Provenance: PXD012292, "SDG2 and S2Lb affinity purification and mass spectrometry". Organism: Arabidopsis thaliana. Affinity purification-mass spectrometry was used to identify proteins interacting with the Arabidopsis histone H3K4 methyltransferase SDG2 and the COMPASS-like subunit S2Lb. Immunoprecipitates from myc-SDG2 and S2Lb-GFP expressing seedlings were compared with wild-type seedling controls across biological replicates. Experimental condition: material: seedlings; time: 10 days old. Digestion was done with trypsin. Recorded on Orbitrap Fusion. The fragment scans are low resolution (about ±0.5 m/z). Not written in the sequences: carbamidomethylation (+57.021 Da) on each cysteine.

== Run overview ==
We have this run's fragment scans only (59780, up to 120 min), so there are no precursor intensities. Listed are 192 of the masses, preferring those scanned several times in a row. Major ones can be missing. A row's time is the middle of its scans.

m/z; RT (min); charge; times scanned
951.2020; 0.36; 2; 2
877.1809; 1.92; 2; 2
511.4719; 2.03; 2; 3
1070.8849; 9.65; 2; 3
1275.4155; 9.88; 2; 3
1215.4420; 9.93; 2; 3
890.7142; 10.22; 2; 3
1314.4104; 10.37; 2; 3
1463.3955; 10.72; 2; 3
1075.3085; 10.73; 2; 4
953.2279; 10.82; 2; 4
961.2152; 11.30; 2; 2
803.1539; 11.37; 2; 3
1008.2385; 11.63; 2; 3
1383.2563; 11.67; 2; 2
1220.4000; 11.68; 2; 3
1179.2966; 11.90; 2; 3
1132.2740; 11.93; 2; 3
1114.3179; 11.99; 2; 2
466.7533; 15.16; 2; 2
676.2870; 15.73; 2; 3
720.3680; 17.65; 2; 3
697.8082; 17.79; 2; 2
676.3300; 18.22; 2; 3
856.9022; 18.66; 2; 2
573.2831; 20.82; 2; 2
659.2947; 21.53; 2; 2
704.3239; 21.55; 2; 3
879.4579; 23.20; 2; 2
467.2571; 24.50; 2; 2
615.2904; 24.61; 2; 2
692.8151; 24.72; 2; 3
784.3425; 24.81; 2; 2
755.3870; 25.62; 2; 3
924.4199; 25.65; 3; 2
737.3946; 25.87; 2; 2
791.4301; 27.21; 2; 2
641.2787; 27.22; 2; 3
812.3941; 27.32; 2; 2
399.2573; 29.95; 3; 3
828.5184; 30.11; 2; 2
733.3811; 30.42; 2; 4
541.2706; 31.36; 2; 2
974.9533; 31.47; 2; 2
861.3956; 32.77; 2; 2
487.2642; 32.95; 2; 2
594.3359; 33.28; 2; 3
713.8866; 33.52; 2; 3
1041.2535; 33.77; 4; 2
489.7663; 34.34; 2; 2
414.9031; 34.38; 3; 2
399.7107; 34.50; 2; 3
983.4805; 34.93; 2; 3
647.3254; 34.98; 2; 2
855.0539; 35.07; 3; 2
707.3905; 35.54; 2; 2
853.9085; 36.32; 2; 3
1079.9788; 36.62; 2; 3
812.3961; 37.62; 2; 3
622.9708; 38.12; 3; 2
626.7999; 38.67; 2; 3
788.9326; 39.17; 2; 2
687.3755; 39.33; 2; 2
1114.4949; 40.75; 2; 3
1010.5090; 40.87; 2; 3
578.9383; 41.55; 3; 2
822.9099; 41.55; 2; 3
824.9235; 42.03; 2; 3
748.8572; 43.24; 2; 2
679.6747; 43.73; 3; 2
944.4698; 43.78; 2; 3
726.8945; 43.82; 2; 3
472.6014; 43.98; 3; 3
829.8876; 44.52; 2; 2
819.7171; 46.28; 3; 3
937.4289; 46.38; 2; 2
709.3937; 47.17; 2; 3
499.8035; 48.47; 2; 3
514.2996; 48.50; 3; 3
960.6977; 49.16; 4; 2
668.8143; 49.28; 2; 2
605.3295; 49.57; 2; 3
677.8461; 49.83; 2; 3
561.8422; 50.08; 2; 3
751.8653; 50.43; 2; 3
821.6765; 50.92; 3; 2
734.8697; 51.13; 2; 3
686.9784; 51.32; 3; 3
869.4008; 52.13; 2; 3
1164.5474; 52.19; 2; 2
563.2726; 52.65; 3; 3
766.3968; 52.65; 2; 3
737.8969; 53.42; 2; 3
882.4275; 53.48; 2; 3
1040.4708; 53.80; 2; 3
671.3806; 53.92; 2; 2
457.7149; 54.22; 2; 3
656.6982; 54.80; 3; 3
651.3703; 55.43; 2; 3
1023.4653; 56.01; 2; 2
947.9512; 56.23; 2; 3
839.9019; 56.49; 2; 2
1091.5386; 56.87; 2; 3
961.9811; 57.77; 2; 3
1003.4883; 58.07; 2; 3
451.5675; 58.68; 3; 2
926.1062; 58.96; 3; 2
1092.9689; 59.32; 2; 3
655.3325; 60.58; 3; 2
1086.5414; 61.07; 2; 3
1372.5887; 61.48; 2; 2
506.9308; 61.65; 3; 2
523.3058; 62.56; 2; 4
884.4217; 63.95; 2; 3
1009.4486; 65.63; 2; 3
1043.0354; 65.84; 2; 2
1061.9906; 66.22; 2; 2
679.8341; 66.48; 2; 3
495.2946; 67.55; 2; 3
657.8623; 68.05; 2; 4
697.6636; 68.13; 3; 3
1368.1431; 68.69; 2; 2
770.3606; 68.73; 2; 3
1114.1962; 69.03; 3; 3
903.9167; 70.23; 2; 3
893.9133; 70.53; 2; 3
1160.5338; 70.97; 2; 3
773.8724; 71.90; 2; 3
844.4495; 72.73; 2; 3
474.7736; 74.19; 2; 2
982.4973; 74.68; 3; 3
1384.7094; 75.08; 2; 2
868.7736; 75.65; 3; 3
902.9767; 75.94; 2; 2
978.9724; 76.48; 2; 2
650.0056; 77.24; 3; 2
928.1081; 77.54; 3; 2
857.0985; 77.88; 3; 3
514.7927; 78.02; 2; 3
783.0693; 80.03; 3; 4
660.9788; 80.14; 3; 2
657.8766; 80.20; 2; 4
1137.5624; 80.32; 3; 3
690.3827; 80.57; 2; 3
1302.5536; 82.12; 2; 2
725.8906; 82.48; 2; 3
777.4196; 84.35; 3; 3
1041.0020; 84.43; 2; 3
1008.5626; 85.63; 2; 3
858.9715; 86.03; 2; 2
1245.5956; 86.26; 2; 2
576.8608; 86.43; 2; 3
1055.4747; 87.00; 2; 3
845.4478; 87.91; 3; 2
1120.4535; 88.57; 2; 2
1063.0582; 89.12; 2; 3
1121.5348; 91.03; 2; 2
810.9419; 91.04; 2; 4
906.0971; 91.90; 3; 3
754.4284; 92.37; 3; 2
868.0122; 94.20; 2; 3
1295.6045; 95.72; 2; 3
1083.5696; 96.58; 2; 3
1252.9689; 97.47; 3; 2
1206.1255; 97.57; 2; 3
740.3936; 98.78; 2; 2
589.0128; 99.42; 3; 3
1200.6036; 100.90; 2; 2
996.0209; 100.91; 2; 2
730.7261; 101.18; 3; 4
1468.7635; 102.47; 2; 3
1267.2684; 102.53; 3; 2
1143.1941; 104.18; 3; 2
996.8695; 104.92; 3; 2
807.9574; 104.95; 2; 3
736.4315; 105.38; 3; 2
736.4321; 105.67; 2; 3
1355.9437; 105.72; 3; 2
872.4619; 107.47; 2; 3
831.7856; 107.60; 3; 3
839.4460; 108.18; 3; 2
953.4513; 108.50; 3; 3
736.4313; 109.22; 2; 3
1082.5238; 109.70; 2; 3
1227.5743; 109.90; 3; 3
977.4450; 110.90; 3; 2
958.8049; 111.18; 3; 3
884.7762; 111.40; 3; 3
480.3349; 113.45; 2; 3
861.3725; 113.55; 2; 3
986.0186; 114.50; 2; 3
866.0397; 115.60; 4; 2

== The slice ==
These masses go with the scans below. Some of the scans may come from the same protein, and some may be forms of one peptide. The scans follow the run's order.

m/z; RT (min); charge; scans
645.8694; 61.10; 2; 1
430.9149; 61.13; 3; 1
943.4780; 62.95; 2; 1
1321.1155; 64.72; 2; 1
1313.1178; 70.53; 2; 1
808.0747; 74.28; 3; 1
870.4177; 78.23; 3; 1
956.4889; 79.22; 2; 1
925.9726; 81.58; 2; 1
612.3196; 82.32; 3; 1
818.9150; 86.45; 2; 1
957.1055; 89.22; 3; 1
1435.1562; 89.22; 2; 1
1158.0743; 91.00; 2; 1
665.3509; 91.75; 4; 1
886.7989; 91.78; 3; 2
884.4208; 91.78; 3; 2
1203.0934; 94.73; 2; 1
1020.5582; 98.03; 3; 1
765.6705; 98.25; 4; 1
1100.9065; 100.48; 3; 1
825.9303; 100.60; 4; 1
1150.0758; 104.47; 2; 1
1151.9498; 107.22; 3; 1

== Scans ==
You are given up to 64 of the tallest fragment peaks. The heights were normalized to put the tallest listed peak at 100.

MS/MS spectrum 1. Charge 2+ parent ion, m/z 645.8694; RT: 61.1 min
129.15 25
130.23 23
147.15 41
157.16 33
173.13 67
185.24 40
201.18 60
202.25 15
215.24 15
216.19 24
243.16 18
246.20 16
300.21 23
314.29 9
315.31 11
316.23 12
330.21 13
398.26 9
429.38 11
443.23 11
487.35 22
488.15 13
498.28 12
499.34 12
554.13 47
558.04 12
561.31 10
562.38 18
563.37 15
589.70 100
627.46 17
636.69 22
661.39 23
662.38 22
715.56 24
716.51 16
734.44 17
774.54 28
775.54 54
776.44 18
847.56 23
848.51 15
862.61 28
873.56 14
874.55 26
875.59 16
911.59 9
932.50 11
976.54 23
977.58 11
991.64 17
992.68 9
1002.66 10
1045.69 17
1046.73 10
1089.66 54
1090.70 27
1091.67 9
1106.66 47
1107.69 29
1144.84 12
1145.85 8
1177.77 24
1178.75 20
Best candidate: IADEFLDKLVK
Conf.: 99%
Fragment ions:
  589.70 y10++
  1089.66 y9-NH3+
  554.13 y9++
  1106.66 y9+
  147.15 y1+
  185.24 b2+
  157.16 a2+
  1107.69 y9+ iso1
  862.61 y7+
  1090.70 y9-NH3+ iso1
  129.15 y1-H2O+
  1177.77 y10+
  715.56 y6+
  300.21 b3+
  661.39 a6+
  487.35 y4+
  1178.75 y10+ iso1
  991.64 y8+
  1045.69 b9+
  246.20 y2+
  429.38 b4+
  932.50 b8+
  1046.73 b9+ iso1
  992.68 y8+ iso1

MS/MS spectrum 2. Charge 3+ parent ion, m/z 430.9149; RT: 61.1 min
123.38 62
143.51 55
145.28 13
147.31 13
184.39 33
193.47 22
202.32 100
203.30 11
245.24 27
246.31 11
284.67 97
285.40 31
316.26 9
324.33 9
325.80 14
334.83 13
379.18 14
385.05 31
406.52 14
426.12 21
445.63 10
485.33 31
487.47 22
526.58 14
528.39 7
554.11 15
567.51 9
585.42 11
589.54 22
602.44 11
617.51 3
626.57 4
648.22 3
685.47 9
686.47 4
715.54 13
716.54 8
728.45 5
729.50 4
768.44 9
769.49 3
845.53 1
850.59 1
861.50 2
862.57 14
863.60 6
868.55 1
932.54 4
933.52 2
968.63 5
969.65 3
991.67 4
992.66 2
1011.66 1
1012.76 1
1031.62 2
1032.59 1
The same neutral mass as scan 1, at another charge and at about the same time. The peaks in common include that scan's y1+, y2+, y4+, y6+, y7+, y8+, y9++ and y10++.
Best candidate: IADEFLDKLVK
Conf.: 99%
Fragment ions:
  589.54 y10++
  487.47 y4+
  554.11 y9++
  862.57 y7+
  147.31 y1+
  715.54 y6+
  585.42 y5-NH3+
  246.31 y2+
  602.44 y5+
  863.60 y7+ iso1
  932.54 b8+
  991.67 y8+
  992.66 y8+ iso1
  933.52 b8+ iso1

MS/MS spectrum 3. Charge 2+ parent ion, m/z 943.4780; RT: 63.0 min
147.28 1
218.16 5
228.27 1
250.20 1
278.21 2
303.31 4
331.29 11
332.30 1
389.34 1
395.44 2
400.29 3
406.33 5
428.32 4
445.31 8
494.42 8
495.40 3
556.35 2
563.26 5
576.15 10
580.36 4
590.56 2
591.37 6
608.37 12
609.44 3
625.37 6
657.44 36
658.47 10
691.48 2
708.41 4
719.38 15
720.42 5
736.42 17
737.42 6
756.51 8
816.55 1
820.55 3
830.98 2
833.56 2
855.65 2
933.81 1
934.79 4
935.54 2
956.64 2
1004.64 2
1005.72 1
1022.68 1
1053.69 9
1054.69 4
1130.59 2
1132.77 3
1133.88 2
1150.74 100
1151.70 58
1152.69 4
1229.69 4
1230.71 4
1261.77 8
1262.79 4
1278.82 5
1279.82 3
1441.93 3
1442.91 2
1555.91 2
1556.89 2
Best candidate: CGINYQPPTVVPGGDLAK
Conf.: 99%
Fragment ions:
  1150.74 y12+
  1151.70 y12+ iso1
  657.44 y7+
  736.42 b6+
  719.38 b6-NH3+
  608.37 b5+
  331.29 y3+ or b3+
  658.47 y7+ iso1
  576.15 y12++
  1053.69 y11+
  445.31 b4+
  1261.77 y13-NH3+
  756.51 y8+
  591.37 b5-NH3+
  737.42 b6+ iso1
  720.42 b6-NH3+ iso1
  1278.82 y13+
  708.41 a6+
  1229.69 b11+
  1262.79 y13-NH3+ iso1
  580.36 a5+
  934.79 precursor-H2O++
  303.31 a3+
  1054.69 y11+ iso1
  1230.71 b11+ iso1
  1441.93 y14+
  1279.82 y13+ iso1
  1132.77 y12-H2O+
  609.44 b5+ iso1
  1442.91 y14+ iso1
  1133.88 y12-H2O+ iso1
  1130.59 b10+
  147.28 y1+

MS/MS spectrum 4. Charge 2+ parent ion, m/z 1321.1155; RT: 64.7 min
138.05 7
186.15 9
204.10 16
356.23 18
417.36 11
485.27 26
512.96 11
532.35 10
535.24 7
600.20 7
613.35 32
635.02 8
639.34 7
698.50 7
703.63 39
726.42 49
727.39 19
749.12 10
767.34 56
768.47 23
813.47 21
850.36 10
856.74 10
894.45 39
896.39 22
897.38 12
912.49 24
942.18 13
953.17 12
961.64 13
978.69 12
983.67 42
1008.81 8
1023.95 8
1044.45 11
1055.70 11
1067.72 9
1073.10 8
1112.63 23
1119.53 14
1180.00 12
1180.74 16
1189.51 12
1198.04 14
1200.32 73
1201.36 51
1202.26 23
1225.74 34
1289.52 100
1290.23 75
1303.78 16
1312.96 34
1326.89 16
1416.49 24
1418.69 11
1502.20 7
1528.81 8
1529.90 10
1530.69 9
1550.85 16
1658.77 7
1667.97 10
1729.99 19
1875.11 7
Best candidate: AFHEQLSVAEITNSAFEPASM(ox)M(ox)AK
Conf.: 99%
Fragment ions:
  767.34 y7+
  726.42 b6+
  983.67 b9+
  894.45 b8-H2O+
  1225.74 b11+
  613.35 b5+
  485.27 b4+
  912.49 b8+
  1112.63 b10+
  768.47 y7+ iso1
  896.39 y8+
  813.47 b7+
  727.39 b6+ iso1
  1729.99 y16+
  356.23 b3+
  897.38 y8+ iso1
  1529.90 y14+
  698.50 a6+
  1658.77 y15+
  1875.11 b17+

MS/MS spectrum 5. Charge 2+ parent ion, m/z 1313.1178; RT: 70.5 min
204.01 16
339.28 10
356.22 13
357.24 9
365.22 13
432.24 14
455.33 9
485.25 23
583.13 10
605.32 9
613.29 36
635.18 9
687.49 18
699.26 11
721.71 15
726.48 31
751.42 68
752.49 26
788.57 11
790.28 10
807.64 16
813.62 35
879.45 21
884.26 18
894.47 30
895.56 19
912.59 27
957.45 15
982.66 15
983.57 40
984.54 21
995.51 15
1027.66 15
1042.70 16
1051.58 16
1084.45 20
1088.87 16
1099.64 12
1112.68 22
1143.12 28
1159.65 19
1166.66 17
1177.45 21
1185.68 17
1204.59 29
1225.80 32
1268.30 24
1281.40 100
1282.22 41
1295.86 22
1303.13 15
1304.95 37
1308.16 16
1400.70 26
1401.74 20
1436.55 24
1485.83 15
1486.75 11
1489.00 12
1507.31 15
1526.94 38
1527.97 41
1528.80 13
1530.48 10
Relative to scan 4, the neutral mass is about 16.00 Da lighter. Recurring here: scan 4's b4+, b5+, b6+, b7+, b8+, b9+, b10+ and b11+. Shifted by that mass: scan 4's y7+ to 751.42.
Best candidate: AFHEQLSVAEITNSAFEPASMM(ox)AK
Conf.: 90%
Lower-ranked matches: AFHEQLSVAEITNSAFEPASM(ox)MAK (10%)
The fragments leave the site open.
Fragment ions (top candidate):
  751.42 y7+
  1527.97 b14+
  983.57 b9+
  613.29 b5+
  813.62 b7+
  1225.80 b11+
  726.48 b6+
  894.47 b8-H2O+
  912.59 b8+
  752.49 y7+ iso1
  1400.70 y13+
  485.25 b4+
  1112.68 b10+
  984.54 b9+ iso1
  1401.74 y13+ iso1
  1185.68 y11+
  1027.66 y9+
  356.22 b3+
  365.22 y3+
  1528.80 b14+ iso1

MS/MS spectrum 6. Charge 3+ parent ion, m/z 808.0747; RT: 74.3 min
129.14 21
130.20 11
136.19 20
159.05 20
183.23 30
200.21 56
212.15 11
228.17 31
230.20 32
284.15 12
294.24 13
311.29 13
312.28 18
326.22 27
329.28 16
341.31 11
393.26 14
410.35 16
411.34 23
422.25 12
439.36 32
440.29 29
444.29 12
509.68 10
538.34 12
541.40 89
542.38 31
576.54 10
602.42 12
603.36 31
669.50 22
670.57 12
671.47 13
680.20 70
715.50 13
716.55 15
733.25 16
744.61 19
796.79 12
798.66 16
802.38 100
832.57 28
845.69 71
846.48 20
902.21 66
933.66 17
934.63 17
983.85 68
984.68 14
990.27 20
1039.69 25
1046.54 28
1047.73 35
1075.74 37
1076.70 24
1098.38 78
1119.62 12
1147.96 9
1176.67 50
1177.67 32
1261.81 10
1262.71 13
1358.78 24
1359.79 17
Best candidate: QVTQYISDEPWGWYKPPSKL
Conf.: 99%
Fragment ions:
  541.40 y5+
  1098.38 y18++
  845.69 y14++
  680.20 y11++
  983.85 y16++
  902.21 y15++
  200.21 a2+
  1075.74 y9+
  1047.73 y17++
  439.36 b4-H2O+
  228.17 b2+
  542.38 y5+ iso1
  603.36 b5-NH3+
  832.57 y7+
  1046.54 b9-H2O+
  1358.78 y11+
  1076.70 y9+ iso1
  669.50 y6+
  159.05 imm W
  136.19 imm Y
  990.27 b16++
  744.61 y12++
  312.28 b3-NH3+
  1359.79 y11+ iso1
  329.28 b3+
  715.50 b6-H2O+
  538.34 y9++
  444.29 y4+
  670.57 y6+ iso1
  1261.81 y10+
  1147.96 y19++

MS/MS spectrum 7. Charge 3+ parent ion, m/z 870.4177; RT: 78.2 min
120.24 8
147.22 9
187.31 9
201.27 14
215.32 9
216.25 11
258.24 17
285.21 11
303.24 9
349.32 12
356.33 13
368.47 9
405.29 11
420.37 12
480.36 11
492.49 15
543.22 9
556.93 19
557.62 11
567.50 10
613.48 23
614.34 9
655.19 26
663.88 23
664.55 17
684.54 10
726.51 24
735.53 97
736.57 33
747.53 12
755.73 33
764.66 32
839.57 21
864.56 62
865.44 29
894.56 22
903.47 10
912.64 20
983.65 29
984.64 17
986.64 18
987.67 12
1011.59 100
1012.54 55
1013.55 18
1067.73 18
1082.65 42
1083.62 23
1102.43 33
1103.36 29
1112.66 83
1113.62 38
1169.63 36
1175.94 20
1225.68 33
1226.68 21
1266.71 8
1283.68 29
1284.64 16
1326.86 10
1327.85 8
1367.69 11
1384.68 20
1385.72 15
Against scan 5, this peptide measures about 15.99 Da lighter. The peaks in common include scan 5's b3+, b6+, b8+, b9+, b10+ and b11+. Shifted by that mass: scan 5's y3+ to 349.32, y7+ to 735.53, y9+ to 1011.59, y11+ to 1169.63, y13+ to 1384.68.
Best candidate: AFHEQLSVAEITNSAFEPASMMAK
Conf.: 99%
Fragment ions:
  1011.59 y9+
  735.53 y7+
  1112.66 b10+
  864.56 y8+
  1012.54 y9+ iso1
  1082.65 y10+
  1113.62 b10+ iso1
  1169.63 y11+
  736.57 y7+ iso1
  755.73 b14-H2O++
  1225.68 b11+
  764.66 b14++
  865.44 y8+ iso1
  1283.68 y12+
  983.65 b9+
  655.19 b12-H2O++
  726.51 b6+
  1083.62 y10+ iso1
  613.48 b5+ or b11++
  663.88 b12++
  894.56 b8-H2O+
  1226.68 b11+ iso1
  912.64 b8+
  1384.68 y13+
  556.93 b10++
  986.64 b18++
  984.64 b9+ iso1
  1284.64 y12+ iso1
  492.49 b9++
  1385.72 y13+ iso1
  201.27 b2-H2O+ or y2-NH3+
  356.33 b3+
  349.32 y3+
  480.36 y4+
  1367.69 y13-NH3+
  567.50 y5+
  1326.86 b12+
  147.22 y1+
  368.47 y7++
  120.24 imm F
  1327.85 b12+ iso1
  1266.71 y12-NH3+

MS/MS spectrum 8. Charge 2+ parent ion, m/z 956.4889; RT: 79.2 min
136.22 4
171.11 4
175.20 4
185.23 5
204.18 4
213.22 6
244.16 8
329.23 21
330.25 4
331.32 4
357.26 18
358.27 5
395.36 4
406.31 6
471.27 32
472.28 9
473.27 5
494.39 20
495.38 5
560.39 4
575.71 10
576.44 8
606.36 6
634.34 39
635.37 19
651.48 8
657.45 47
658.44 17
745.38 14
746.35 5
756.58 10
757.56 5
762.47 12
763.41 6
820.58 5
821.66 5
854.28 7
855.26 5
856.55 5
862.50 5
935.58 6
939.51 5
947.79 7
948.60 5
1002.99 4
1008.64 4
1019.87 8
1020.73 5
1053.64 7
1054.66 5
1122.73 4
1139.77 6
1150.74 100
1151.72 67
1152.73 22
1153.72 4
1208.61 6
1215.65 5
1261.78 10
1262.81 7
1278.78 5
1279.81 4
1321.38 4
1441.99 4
Relative to scan 3, the neutral mass is about 26.02 Da heavier. The peaks in common include scan 3's y7+, y8+, y11+, y12+, y12++, y13+ and y14+. Shifted by that mass: scan 3's b4+ to 471.27, b5+ to 634.34, b6+ to 762.47.
Best candidate: (+26)-CGINYQPPTVVPGGDLAK
Conf.: 90%
Fragment ions:
  1150.74 y12+
  1151.72 y12+ iso1
  657.45 y7+
  634.34 b5+
  471.27 b4+
  329.23 a3+
  635.37 b5+ iso1
  357.26 b3+
  658.44 y7+ iso1
  745.38 b6-NH3+
  762.47 b6+
  756.58 y8+
  575.71 y12++
  1261.78 y13-NH3+
  472.28 b4+ iso1
  244.16 b2+
  1262.81 y13-NH3+ iso1
  1053.64 y11+
  763.41 b6+ iso1
  606.36 a5+
  939.51 b8-NH3+
  746.35 b6-NH3+ iso1
  1278.78 y13+
  358.27 b3+ iso1
  757.56 y8+ iso1
  1054.66 y11+ iso1
  1279.81 y13+ iso1
  1441.99 y14+
  331.32 y3+
  560.39 y6+
  136.22 imm Y

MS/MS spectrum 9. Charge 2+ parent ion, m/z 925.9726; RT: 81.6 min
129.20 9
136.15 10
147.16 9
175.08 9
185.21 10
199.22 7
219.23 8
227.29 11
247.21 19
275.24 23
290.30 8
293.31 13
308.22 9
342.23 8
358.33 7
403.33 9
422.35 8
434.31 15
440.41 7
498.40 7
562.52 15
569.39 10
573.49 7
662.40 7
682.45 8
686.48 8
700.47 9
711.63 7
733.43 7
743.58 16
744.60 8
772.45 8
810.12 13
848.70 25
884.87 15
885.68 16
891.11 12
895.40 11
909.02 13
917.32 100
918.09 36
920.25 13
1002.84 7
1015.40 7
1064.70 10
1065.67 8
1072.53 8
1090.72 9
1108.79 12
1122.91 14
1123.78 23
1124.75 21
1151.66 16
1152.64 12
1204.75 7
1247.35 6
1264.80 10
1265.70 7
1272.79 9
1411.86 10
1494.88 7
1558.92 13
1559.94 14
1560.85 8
Best candidate: (ac)-IHFM(ox)LSSYAPVISAEK
Conf.: 80%
Lower-ranked matches: another sequence or form (20%)
Fragment ions:
  917.32 precursor-H2O++
  848.70 y15++
  275.24 b2-H2O+
  1151.66 y11+
  743.58 y7+
  434.31 y4+
  1559.94 y14+ iso1
  293.31 b2+
  1558.92 y14+
  1152.64 y11+ iso1
  569.39 b4-H2O+
  1064.70 y10+
  1264.80 y12+
  1411.86 y13+
  136.15 imm Y
  129.20 y1-H2O+
  147.16 y1+
  1090.72 b9-H2O+
  700.47 b5+
  1065.67 y10+ iso1
  744.60 y7+ iso1
  682.45 b5-H2O+
  422.35 b3-H2O+
  1265.70 y12+ iso1
  440.41 b3+

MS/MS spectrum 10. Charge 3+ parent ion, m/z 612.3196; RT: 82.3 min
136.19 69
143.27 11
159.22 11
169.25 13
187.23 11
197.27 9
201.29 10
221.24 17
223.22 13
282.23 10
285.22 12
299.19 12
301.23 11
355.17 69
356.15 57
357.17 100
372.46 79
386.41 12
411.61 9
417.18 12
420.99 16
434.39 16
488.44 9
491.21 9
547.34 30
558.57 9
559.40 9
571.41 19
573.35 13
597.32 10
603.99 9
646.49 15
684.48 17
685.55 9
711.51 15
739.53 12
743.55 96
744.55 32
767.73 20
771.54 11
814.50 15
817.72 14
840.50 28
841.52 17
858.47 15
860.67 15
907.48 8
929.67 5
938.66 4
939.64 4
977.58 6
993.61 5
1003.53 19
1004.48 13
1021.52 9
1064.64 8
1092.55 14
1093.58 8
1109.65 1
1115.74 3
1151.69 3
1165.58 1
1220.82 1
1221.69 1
Best candidate: (ac)-IHFMLSSYAPVISAEK
Conf.: 60%
Lower-ranked matches: another sequence or form (40%)
Fragment ions:
  743.55 y7+
  372.46 y7++
  136.19 imm Y
  744.55 y7+ iso1
  547.34 y5+
  840.50 y15++ or b7-H2O+
  1003.53 b8-H2O+
  571.41 b4+
  684.48 b5+
  434.39 y4+
  814.50 y8+
  858.47 b7+
  646.49 y6+
  1092.55 b9+
  1004.48 b8-H2O+ iso1
  386.41 b6++
  771.54 b6+
  1021.52 b8+
  685.55 b5+ iso1
  1093.58 b9+ iso1
  1064.64 y10+
  977.58 y9+
  993.61 a8+
  1151.69 y11+

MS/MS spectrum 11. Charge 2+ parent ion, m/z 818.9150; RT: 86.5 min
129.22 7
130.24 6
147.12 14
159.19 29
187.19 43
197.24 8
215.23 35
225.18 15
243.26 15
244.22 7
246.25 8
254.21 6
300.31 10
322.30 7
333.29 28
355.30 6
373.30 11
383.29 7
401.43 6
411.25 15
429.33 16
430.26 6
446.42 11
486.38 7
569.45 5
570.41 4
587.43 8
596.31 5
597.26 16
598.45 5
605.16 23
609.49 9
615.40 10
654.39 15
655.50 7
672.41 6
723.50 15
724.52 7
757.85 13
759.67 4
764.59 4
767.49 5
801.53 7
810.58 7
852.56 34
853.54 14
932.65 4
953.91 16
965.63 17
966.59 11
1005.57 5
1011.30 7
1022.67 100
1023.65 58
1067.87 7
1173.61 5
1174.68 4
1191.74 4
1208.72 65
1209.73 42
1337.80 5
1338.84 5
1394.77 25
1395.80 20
Best candidate: ELGEWGLENYLSVK
Conf.: 99%
Fragment ions:
  1022.67 y9+
  1208.72 y10+
  1023.65 y9+ iso1
  1209.73 y10+ iso1
  215.23 a2+
  852.56 y7+
  159.19 imm W
  333.29 y3+
  1394.77 y12+
  605.16 y10++
  1395.80 y12+ iso1
  965.63 y8+
  429.33 b4+
  597.26 b5-H2O+
  723.50 y6+
  411.25 b4-H2O+
  243.26 b2+
  225.18 b2-H2O+
  654.39 b6-H2O+
  147.12 y1+
  853.54 y7+ iso1
  446.42 y4+
  966.59 y8+ iso1
  300.31 b3+
  615.40 b5+
  609.49 y5+
  246.25 y2+
  587.43 a5+
  724.52 y6+ iso1
  655.50 b6-H2O+ iso1
  129.22 y1-H2O+
  672.41 b6+
  430.26 b4+ iso1
  401.43 a4+
  767.49 b7-H2O+
  1005.57 y9-NH3+
  1173.61 b10-H2O+
  598.45 b5-H2O+ iso1
  1337.80 y11+
  1338.84 y11+ iso1

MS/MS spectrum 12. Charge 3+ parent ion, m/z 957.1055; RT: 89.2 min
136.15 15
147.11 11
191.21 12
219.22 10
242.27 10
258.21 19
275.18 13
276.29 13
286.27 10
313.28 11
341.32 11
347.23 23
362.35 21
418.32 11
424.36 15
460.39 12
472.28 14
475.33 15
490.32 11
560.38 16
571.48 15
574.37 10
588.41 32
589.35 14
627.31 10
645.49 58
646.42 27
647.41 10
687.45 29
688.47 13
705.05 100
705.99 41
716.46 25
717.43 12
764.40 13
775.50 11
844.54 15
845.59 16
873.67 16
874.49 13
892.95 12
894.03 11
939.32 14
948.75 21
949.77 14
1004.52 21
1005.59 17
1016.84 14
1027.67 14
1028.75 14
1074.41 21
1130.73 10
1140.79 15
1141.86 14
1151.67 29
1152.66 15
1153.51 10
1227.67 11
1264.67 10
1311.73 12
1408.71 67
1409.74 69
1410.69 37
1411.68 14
Best candidate: AFQAGIVWVNCSQPCFCQAPWGGTK
Conf.: 99%
Fragment ions:
  705.05 y12++
  1409.74 y12+ iso1
  1408.71 y12+
  645.49 y6+
  588.41 b6+
  687.45 b7+
  1151.67 y10+
  646.42 y6+ iso1
  716.46 y7+
  347.23 b3+
  1004.52 y9+
  362.35 y4+
  1005.59 y9+ iso1
  873.67 b8+
  560.38 a6+
  845.59 a8+
  844.54 y8+
  1152.66 y10+ iso1
  475.33 b5+
  589.35 b6+ iso1
  688.47 b7+ iso1
  717.43 y7+ iso1
  191.21 a2+
  1311.73 y11+ or b23++
  418.32 b4+
  147.11 y1+
  219.22 b2+

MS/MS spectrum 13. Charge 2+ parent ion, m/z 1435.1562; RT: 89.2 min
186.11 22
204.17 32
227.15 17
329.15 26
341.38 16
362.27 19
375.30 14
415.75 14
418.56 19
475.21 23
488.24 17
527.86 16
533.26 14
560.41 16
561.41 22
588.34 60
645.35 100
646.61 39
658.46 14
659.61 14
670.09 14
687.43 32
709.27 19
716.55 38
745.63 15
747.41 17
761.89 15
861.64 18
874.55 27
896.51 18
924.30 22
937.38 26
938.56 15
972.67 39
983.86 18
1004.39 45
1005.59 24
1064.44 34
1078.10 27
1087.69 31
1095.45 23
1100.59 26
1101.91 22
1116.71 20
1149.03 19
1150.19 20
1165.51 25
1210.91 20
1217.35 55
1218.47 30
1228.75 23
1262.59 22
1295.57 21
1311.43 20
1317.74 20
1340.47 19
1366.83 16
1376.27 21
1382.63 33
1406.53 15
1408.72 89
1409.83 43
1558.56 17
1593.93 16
Same neutral mass as scan 12, in a different charge state and at about the same time. Recurring here: that scan's b5+, b6+, b7+, y4+, y6+, y7+, y9+ and y12+.
Best candidate: AFQAGIVWVNCSQPCFCQAPWGGTK
Conf.: 90%
Fragment ions:
  645.35 y6+
  1408.72 y12+
  588.34 b6+
  1004.39 y9+
  1409.83 y12+ iso1
  972.67 b9+
  716.55 y7+
  687.43 b7+
  329.15 b3-H2O+
  1228.75 b11-H2O+
  475.21 b5+
  1311.43 y11+
  362.27 y4+
  560.41 a6+

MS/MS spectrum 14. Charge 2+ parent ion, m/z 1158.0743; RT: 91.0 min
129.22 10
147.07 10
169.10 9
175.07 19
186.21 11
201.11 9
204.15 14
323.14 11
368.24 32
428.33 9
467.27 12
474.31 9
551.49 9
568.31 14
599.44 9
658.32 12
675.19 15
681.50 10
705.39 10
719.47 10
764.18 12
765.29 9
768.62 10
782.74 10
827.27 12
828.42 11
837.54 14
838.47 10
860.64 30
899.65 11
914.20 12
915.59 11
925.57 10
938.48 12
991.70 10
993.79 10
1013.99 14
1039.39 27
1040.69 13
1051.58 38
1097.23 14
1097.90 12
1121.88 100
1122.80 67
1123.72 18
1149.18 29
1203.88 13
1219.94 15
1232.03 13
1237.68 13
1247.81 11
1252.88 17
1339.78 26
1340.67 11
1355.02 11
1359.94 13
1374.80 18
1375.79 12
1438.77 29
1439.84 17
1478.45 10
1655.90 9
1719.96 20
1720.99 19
Best candidate: GYFVEPAIVSNVTTSM(ox)EIWR
Conf.: 99%
Fragment ions:
  368.24 b3+
  860.64 y15++
  1149.18 precursor-H2O++
  1438.77 y12+
  1039.39 y8+ or y18-H2O++
  1339.78 y11+
  1719.96 y15+
  1720.99 y15+ iso1
  175.07 y1+
  1439.84 y12+ iso1
  1252.88 y10+
  675.19 b6-H2O+
  837.54 y6+
  568.31 a5+
  938.48 y7+
  467.27 b4+
  1340.67 y11+ iso1
  474.31 y3+

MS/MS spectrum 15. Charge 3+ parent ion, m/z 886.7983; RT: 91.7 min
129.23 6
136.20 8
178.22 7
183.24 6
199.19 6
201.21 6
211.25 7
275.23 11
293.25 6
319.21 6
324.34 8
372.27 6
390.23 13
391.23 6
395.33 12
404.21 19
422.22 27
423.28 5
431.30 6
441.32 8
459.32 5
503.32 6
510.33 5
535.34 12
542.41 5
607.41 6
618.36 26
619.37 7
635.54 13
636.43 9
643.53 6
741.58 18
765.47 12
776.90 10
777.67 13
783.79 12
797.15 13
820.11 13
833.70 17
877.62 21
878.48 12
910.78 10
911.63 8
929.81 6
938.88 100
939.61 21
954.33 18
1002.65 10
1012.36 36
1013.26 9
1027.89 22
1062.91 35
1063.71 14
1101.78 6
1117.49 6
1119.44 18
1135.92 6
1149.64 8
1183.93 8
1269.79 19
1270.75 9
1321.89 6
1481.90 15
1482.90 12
Best candidate: (ac)-YSEITFPILAPDPATNKDVHFLK
Conf.: 80%
Lower-ranked matches: another sequence or form (20%)
Fragment ions:
  938.88 y17++
  1012.36 y18++
  1062.91 y19++
  422.22 b3+
  618.36 b5-H2O+
  1269.79 y11+
  404.21 b3-H2O+
  1119.44 y20++
  741.58 y13++ or y6-NH3+
  833.70 y15++
  1481.90 y13+
  390.23 y3-NH3+
  635.54 y11++
  765.47 b6-H2O+
  1482.90 y13+ iso1
  535.34 b4+
  275.23 b2-H2O+
  776.90 y14++
  1270.75 y11+ iso1
  1149.64 a10+
  136.20 imm Y
  1183.93 y21++
  178.22 a1+
  619.37 b5-H2O+ iso1
  643.53 y5+
  1101.78 y9+
  929.81 y17-H2O++
  129.23 y1-H2O+
  293.25 b2+
  423.28 b3+ iso1

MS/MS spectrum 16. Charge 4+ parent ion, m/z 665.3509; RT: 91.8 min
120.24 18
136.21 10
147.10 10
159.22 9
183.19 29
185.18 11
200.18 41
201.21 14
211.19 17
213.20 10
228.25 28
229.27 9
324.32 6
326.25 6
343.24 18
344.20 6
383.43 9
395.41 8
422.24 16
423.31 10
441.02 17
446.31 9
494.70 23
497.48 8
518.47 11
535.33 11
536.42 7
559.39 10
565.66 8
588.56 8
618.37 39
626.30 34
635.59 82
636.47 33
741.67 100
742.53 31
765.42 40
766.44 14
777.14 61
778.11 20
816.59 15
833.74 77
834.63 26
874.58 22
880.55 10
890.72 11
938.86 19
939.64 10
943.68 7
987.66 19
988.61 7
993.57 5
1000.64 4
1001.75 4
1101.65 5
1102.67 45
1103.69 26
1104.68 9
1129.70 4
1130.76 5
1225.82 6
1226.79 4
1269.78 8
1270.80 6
Best candidate: (ac)-YSEITFPILAPDPATNKDVHFLK
Conf.: 70%
Lower-ranked matches: another sequence or form (30%)
Fragment ions:
  741.67 y13++
  635.59 y11++
  833.74 y15++
  777.14 y14++
  765.42 b6-H2O+
  618.37 b5-H2O+
  494.70 y13+++
  938.86 y17++
  120.24 imm F
  422.24 b3+
  766.44 b6-H2O+ iso1
  518.47 y14+++
  535.33 b4+
  880.55 b7+
  147.10 y1+
  136.21 imm Y
  497.48 b8++
  1269.78 y11+
  1270.80 y11+ iso1
  993.57 b8+
  1101.65 y9+
  1000.64 y8+

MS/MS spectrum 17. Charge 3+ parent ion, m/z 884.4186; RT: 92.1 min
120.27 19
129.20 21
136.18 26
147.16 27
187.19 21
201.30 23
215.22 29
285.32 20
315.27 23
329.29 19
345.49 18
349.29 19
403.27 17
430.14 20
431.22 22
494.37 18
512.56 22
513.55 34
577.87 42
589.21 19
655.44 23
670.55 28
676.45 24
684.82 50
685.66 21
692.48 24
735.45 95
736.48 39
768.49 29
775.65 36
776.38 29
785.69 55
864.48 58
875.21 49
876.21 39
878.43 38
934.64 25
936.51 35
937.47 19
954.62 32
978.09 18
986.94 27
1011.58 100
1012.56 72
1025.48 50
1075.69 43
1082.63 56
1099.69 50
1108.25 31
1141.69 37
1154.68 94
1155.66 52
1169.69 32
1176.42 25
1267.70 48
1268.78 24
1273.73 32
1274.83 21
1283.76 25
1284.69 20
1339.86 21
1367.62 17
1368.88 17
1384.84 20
Best candidate: unassigned

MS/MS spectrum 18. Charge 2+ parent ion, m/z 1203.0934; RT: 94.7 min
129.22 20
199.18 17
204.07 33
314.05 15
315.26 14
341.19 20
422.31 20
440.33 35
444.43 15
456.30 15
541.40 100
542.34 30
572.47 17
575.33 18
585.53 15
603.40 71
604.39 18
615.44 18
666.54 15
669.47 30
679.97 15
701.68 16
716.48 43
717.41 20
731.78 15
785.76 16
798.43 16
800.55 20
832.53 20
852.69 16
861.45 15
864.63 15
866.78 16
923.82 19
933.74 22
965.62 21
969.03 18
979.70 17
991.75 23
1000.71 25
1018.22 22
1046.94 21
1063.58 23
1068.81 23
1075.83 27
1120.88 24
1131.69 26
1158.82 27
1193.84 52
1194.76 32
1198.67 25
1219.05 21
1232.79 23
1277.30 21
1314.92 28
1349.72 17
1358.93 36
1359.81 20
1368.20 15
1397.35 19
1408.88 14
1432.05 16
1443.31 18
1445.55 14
Relative to scan 6, the neutral mass is about 17.03 Da lighter. Recurring here: that scan's y4+, y5+, y6+, y7+, y9+, y11+ and y11++.
Best candidate: (pyro)-QVTQYISDEPWGWYKPPSKL
Conf.: 99%
Fragment ions:
  541.40 y5+
  603.40 b5+
  1193.84 precursor-H2O++
  716.48 b6+
  1358.93 y11+
  440.33 b4+
  542.34 y5+ iso1
  669.47 y6+
  1075.83 y9+
  1000.71 y8-H2O+
  422.31 b4-H2O+
  832.53 y7+
  1359.81 y11+ iso1
  717.41 b6+ iso1
  575.33 a5+
  604.39 b5+ iso1
  679.97 y11++
  444.43 y4+

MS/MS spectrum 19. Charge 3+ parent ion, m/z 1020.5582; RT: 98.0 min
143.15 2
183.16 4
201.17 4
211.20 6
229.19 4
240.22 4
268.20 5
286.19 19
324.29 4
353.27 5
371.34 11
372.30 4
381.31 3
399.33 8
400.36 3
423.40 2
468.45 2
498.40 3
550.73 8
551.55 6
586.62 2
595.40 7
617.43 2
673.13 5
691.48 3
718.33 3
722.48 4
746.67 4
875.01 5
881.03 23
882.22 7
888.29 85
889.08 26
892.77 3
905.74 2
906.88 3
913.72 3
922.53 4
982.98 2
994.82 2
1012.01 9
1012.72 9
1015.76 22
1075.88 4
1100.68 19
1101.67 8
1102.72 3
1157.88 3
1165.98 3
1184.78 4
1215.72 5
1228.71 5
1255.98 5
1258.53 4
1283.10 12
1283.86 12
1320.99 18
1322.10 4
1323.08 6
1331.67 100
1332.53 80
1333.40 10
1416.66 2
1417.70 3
Best candidate: EVGLPPGVLNILTGLGTEAGAPLASHPHVDK
Conf.: 90%
Fragment ions:
  1331.67 y27++
  888.29 y27+++
  881.03 b18++
  286.19 b3+
  1100.68 y10+
  1283.10 y26++
  371.34 a4+
  550.73 y10++
  1101.67 y10+ iso1
  399.33 b4+
  595.40 y5+
  211.20 b2-H2O+
  268.20 b3-H2O+
  1228.71 y12+
  201.17 a2+
  1184.78 b12-H2O+
  229.19 b2+
  381.31 b4-H2O+
  498.40 y4+
  400.36 b4+ iso1

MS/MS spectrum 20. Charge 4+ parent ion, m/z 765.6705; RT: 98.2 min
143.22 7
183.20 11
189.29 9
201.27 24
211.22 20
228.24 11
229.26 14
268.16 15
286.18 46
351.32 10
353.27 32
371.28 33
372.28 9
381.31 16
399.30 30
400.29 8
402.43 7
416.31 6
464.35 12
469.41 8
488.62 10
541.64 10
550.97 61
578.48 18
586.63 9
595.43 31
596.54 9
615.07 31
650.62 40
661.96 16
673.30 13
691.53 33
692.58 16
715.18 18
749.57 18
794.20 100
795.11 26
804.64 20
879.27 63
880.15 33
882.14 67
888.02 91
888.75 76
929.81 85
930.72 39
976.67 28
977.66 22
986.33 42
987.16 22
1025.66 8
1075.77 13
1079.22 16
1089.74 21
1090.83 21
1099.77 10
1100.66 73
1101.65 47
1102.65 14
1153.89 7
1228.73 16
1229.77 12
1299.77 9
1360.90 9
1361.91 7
Same neutral mass as scan 19, at another charge and at about the same time. Shared peaks include that scan's b2+, b3+, b4+, y5+, y10+, y10++, y12+ and y27+++.
Best candidate: EVGLPPGVLNILTGLGTEAGAPLASHPHVDK
Conf.: 99%
Fragment ions:
  794.20 y16++
  888.02 y27+++
  929.81 y19++
  1100.66 y10+
  879.27 y18++
  550.97 y10++
  1101.65 y10+ iso1
  286.18 b3+
  986.33 y20++
  650.62 y13++ or b7+
  371.28 a4+
  615.07 y12++
  595.43 y5+
  399.30 b4+
  976.67 b10+
  201.27 a2+
  977.66 b10+ iso1
  1090.83 y22-H2O++
  1089.74 b11+
  211.22 b2-H2O+
  715.18 y14++
  749.57 b8+
  1228.73 y12+
  381.31 b4-H2O+
  268.16 b3-H2O+
  229.26 b2+
  1229.77 y12+ iso1
  1099.77 y22++
  1299.77 y13+
  586.63 y11++ or y18+++
  1360.90 b14+
  596.54 y5+ iso1
  400.29 b4+ iso1
  1153.89 y11-H2O+
  1361.91 b14+ iso1

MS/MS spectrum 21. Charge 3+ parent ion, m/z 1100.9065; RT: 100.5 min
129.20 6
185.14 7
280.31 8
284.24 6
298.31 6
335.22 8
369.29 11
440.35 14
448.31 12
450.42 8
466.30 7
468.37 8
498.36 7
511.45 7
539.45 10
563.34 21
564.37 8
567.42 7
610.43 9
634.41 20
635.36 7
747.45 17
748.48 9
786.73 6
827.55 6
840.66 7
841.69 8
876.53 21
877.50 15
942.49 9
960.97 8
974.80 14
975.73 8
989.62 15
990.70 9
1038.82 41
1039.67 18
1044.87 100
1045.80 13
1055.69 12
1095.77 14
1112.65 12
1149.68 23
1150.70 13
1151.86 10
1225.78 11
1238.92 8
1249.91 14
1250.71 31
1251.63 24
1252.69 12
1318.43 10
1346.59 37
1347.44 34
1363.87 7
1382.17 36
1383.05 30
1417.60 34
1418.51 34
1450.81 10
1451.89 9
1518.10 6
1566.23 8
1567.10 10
Best candidate: VAPSLAAGCTAILKPSELASLTCLELADICR
Conf.: 99%
Fragment ions:
  1038.82 y18++
  1346.59 y24++
  1382.17 y25++
  1418.51 b28-H2O++
  1417.60 y26++
  1250.71 y10+
  1251.63 y10+ iso1
  1149.68 y9+
  563.34 y4+
  876.53 y7+
  634.41 y5+
  747.45 y6+
  877.50 y7+ iso1
  989.62 y8+
  974.80 y17++
  440.35 a5+
  1150.70 y9+ iso1
  1112.65 b12+
  448.31 y3+
  1225.78 b13+
  539.45 b6+
  1450.81 y12+
  748.48 y6+ iso1
  990.70 y8+ iso1
  1451.89 y12+ iso1
  610.43 b7+
  450.42 b5-H2O+
  1566.23 y29++
  335.22 y2+
  468.37 b5+
  564.37 y4+ iso1
  511.45 a6+
  635.36 y5+ iso1
  1363.87 y11+
  827.55 b9+

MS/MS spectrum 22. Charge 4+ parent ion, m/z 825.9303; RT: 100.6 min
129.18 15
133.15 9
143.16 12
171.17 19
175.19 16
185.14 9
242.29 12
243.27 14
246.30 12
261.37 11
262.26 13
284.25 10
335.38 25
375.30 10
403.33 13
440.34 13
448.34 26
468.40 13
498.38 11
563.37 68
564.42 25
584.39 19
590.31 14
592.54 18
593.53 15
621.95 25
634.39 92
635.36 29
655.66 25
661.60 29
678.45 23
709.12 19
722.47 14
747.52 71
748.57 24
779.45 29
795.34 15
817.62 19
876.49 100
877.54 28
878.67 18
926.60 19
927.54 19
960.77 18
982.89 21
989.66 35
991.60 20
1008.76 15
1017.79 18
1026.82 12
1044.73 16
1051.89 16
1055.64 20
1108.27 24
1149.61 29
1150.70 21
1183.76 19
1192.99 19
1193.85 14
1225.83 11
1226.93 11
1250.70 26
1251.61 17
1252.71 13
Same neutral mass as scan 21, at another charge and at about the same time. The peaks in common include scan 21's y3+, y4+, y5+, y6+, y7+, y8+, y9+ and y10+.
Best candidate: VAPSLAAGCTAILKPSELASLTCLELADICR
Conf.: 99%
Fragment ions:
  876.49 y7+
  634.39 y5+
  747.52 y6+
  563.37 y4+
  989.66 y8+
  635.36 y5+ iso1
  1149.61 y9+
  877.54 y7+ iso1
  448.34 y3+
  1250.70 y10+
  564.42 y4+ iso1
  335.38 y2+
  748.57 y6+ iso1
  1150.70 y9+ iso1
  171.17 b2+
  592.54 b7-H2O+
  960.77 b20-H2O++
  1251.61 y10+ iso1
  175.19 y1+
  440.34 a5+
  468.40 b5+
  143.16 a2+
  1225.83 b13+

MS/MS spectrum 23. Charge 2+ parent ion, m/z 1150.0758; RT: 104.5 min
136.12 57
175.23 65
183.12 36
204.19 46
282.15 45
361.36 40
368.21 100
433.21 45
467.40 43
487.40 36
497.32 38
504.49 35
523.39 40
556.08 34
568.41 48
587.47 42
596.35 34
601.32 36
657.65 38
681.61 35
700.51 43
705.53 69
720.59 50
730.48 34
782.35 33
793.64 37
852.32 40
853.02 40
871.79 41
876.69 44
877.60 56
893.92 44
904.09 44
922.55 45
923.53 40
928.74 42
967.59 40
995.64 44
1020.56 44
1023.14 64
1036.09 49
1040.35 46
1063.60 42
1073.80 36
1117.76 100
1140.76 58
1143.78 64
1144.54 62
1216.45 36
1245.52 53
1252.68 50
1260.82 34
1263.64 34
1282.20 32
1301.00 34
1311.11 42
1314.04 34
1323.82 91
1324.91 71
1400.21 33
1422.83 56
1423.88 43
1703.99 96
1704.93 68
Relative to scan 14, the neutral mass is about 16.00 Da lighter. Recurring here: scan 14's b3+, b4+ and y1+. Moved by the same mass: scan 14's y7+ to 922.55, y11+ to 1323.82, y12+ to 1422.83, y15+ to 1703.99.
Best candidate: GYFVEPAIVSNVTTSMEIWR
Conf.: 99%
Fragment ions:
  368.21 b3+
  1703.99 y15+
  1323.82 y11+
  1324.91 y11+ iso1
  1704.93 y15+ iso1
  175.23 y1+
  136.12 imm Y
  877.60 b8+
  1422.83 y12+
  568.41 a5+
  1040.35 y18++
  922.55 y7+
  467.40 b4+
  1423.88 y12+ iso1
  1063.60 b10+
  361.36 y2+
  596.35 b5+

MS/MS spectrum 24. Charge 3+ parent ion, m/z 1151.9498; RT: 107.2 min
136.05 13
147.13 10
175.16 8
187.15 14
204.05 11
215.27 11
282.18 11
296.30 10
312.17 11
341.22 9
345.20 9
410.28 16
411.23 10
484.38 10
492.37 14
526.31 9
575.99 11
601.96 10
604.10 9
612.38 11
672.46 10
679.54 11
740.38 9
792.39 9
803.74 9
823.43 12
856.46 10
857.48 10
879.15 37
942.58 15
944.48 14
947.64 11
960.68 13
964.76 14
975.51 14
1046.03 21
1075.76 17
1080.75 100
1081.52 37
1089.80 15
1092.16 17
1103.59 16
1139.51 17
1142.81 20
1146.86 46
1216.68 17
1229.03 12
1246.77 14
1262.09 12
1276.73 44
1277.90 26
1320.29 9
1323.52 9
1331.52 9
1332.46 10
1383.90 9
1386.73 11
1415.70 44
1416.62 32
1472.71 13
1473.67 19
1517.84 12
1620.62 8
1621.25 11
Best candidate: TLPVVNPATEDIIGYIPAATSEDVELAVEAARK selected as M+1
Conf.: 85%
Lower-ranked matches: another sequence or form (15%)
Fragment ions:
  1415.70 y27++
  879.15 y17++
  1046.03 y20++
  492.37 b5-H2O+
  187.15 a2+
  136.05 imm Y
  1472.71 y28++
  1517.84 y14+
  215.27 b2+
  312.17 b3+
  147.13 y1+
  1331.52 y25++
  792.39 b8+

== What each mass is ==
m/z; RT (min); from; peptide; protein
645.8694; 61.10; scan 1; IADEFLDKLVK; ALDH10A9
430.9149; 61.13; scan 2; IADEFLDKLVK; ALDH10A9
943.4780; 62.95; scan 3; CGINYQPPTVVPGGDLAK; TUBA2 (or a close relative)
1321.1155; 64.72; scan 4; AFHEQLSVAEITNSAFEPASM(ox)M(ox)AK; TUBA2 (or a close relative)
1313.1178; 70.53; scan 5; AFHEQLSVAEITNSAFEPASMM(ox)AK (site uncertain); TUBA2 (or a close relative)
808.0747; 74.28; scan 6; QVTQYISDEPWGWYKPPSKL; ALDH10A9
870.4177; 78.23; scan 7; AFHEQLSVAEITNSAFEPASMMAK; TUBA2 (or a close relative)
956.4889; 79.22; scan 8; (+26)-CGINYQPPTVVPGGDLAK; TUBA2 (or a close relative)
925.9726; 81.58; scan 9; (ac)-IHFM(ox)LSSYAPVISAEK (uncertain); TUBA2 (or a close relative), if the peptide is right
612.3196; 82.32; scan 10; (ac)-IHFMLSSYAPVISAEK (uncertain); TUBA2 (or a close relative), if the peptide is right
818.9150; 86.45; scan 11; ELGEWGLENYLSVK; ALDH10A9
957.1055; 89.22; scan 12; AFQAGIVWVNCSQPCFCQAPWGGTK; ALDH10A9
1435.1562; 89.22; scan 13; AFQAGIVWVNCSQPCFCQAPWGGTK; ALDH10A9
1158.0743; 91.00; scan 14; GYFVEPAIVSNVTTSM(ox)EIWR; ALDH10A9
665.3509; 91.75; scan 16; (ac)-YSEITFPILAPDPATNKDVHFLK (uncertain); petA, if the peptide is right
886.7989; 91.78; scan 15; (ac)-YSEITFPILAPDPATNKDVHFLK (uncertain); petA, if the peptide is right
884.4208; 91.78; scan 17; not assigned; -
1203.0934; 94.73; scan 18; (pyro)-QVTQYISDEPWGWYKPPSKL; ALDH10A9
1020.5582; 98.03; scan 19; EVGLPPGVLNILTGLGTEAGAPLASHPHVDK; ALDH10A9
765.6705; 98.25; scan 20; EVGLPPGVLNILTGLGTEAGAPLASHPHVDK; ALDH10A9
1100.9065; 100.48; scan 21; VAPSLAAGCTAILKPSELASLTCLELADICR; ALDH10A9
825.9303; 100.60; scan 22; VAPSLAAGCTAILKPSELASLTCLELADICR; ALDH10A9
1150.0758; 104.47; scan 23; GYFVEPAIVSNVTTSMEIWR; ALDH10A9
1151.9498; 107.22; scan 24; TLPVVNPATEDIIGYIPAATSEDVELAVEAARK selected as M+1; ALDH10A9

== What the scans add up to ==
- Scans 1, 2, 6, 11, 12, 13, 14, 18, 19, 20, 21, 22, 23 and 24: 8 peptides of Aminoaldehyde dehydrogenase ALDH10A9, peroxisomal (ALDH10A9, Q9STS1). These scans cover residues 24-56, 172-233, 306-316, 372-391, 439-463 and 470-503 of its 503 residues.
- Scans 3, 4, 5, 7 and 8: 2 peptides of Tubulin alpha-2 chain (TUBA2, B9DGT7). These scans cover residues 281-304 and 353-370 of its 450 residues. Each could also come from a close relative. Scans 9 and 10 may belong here too.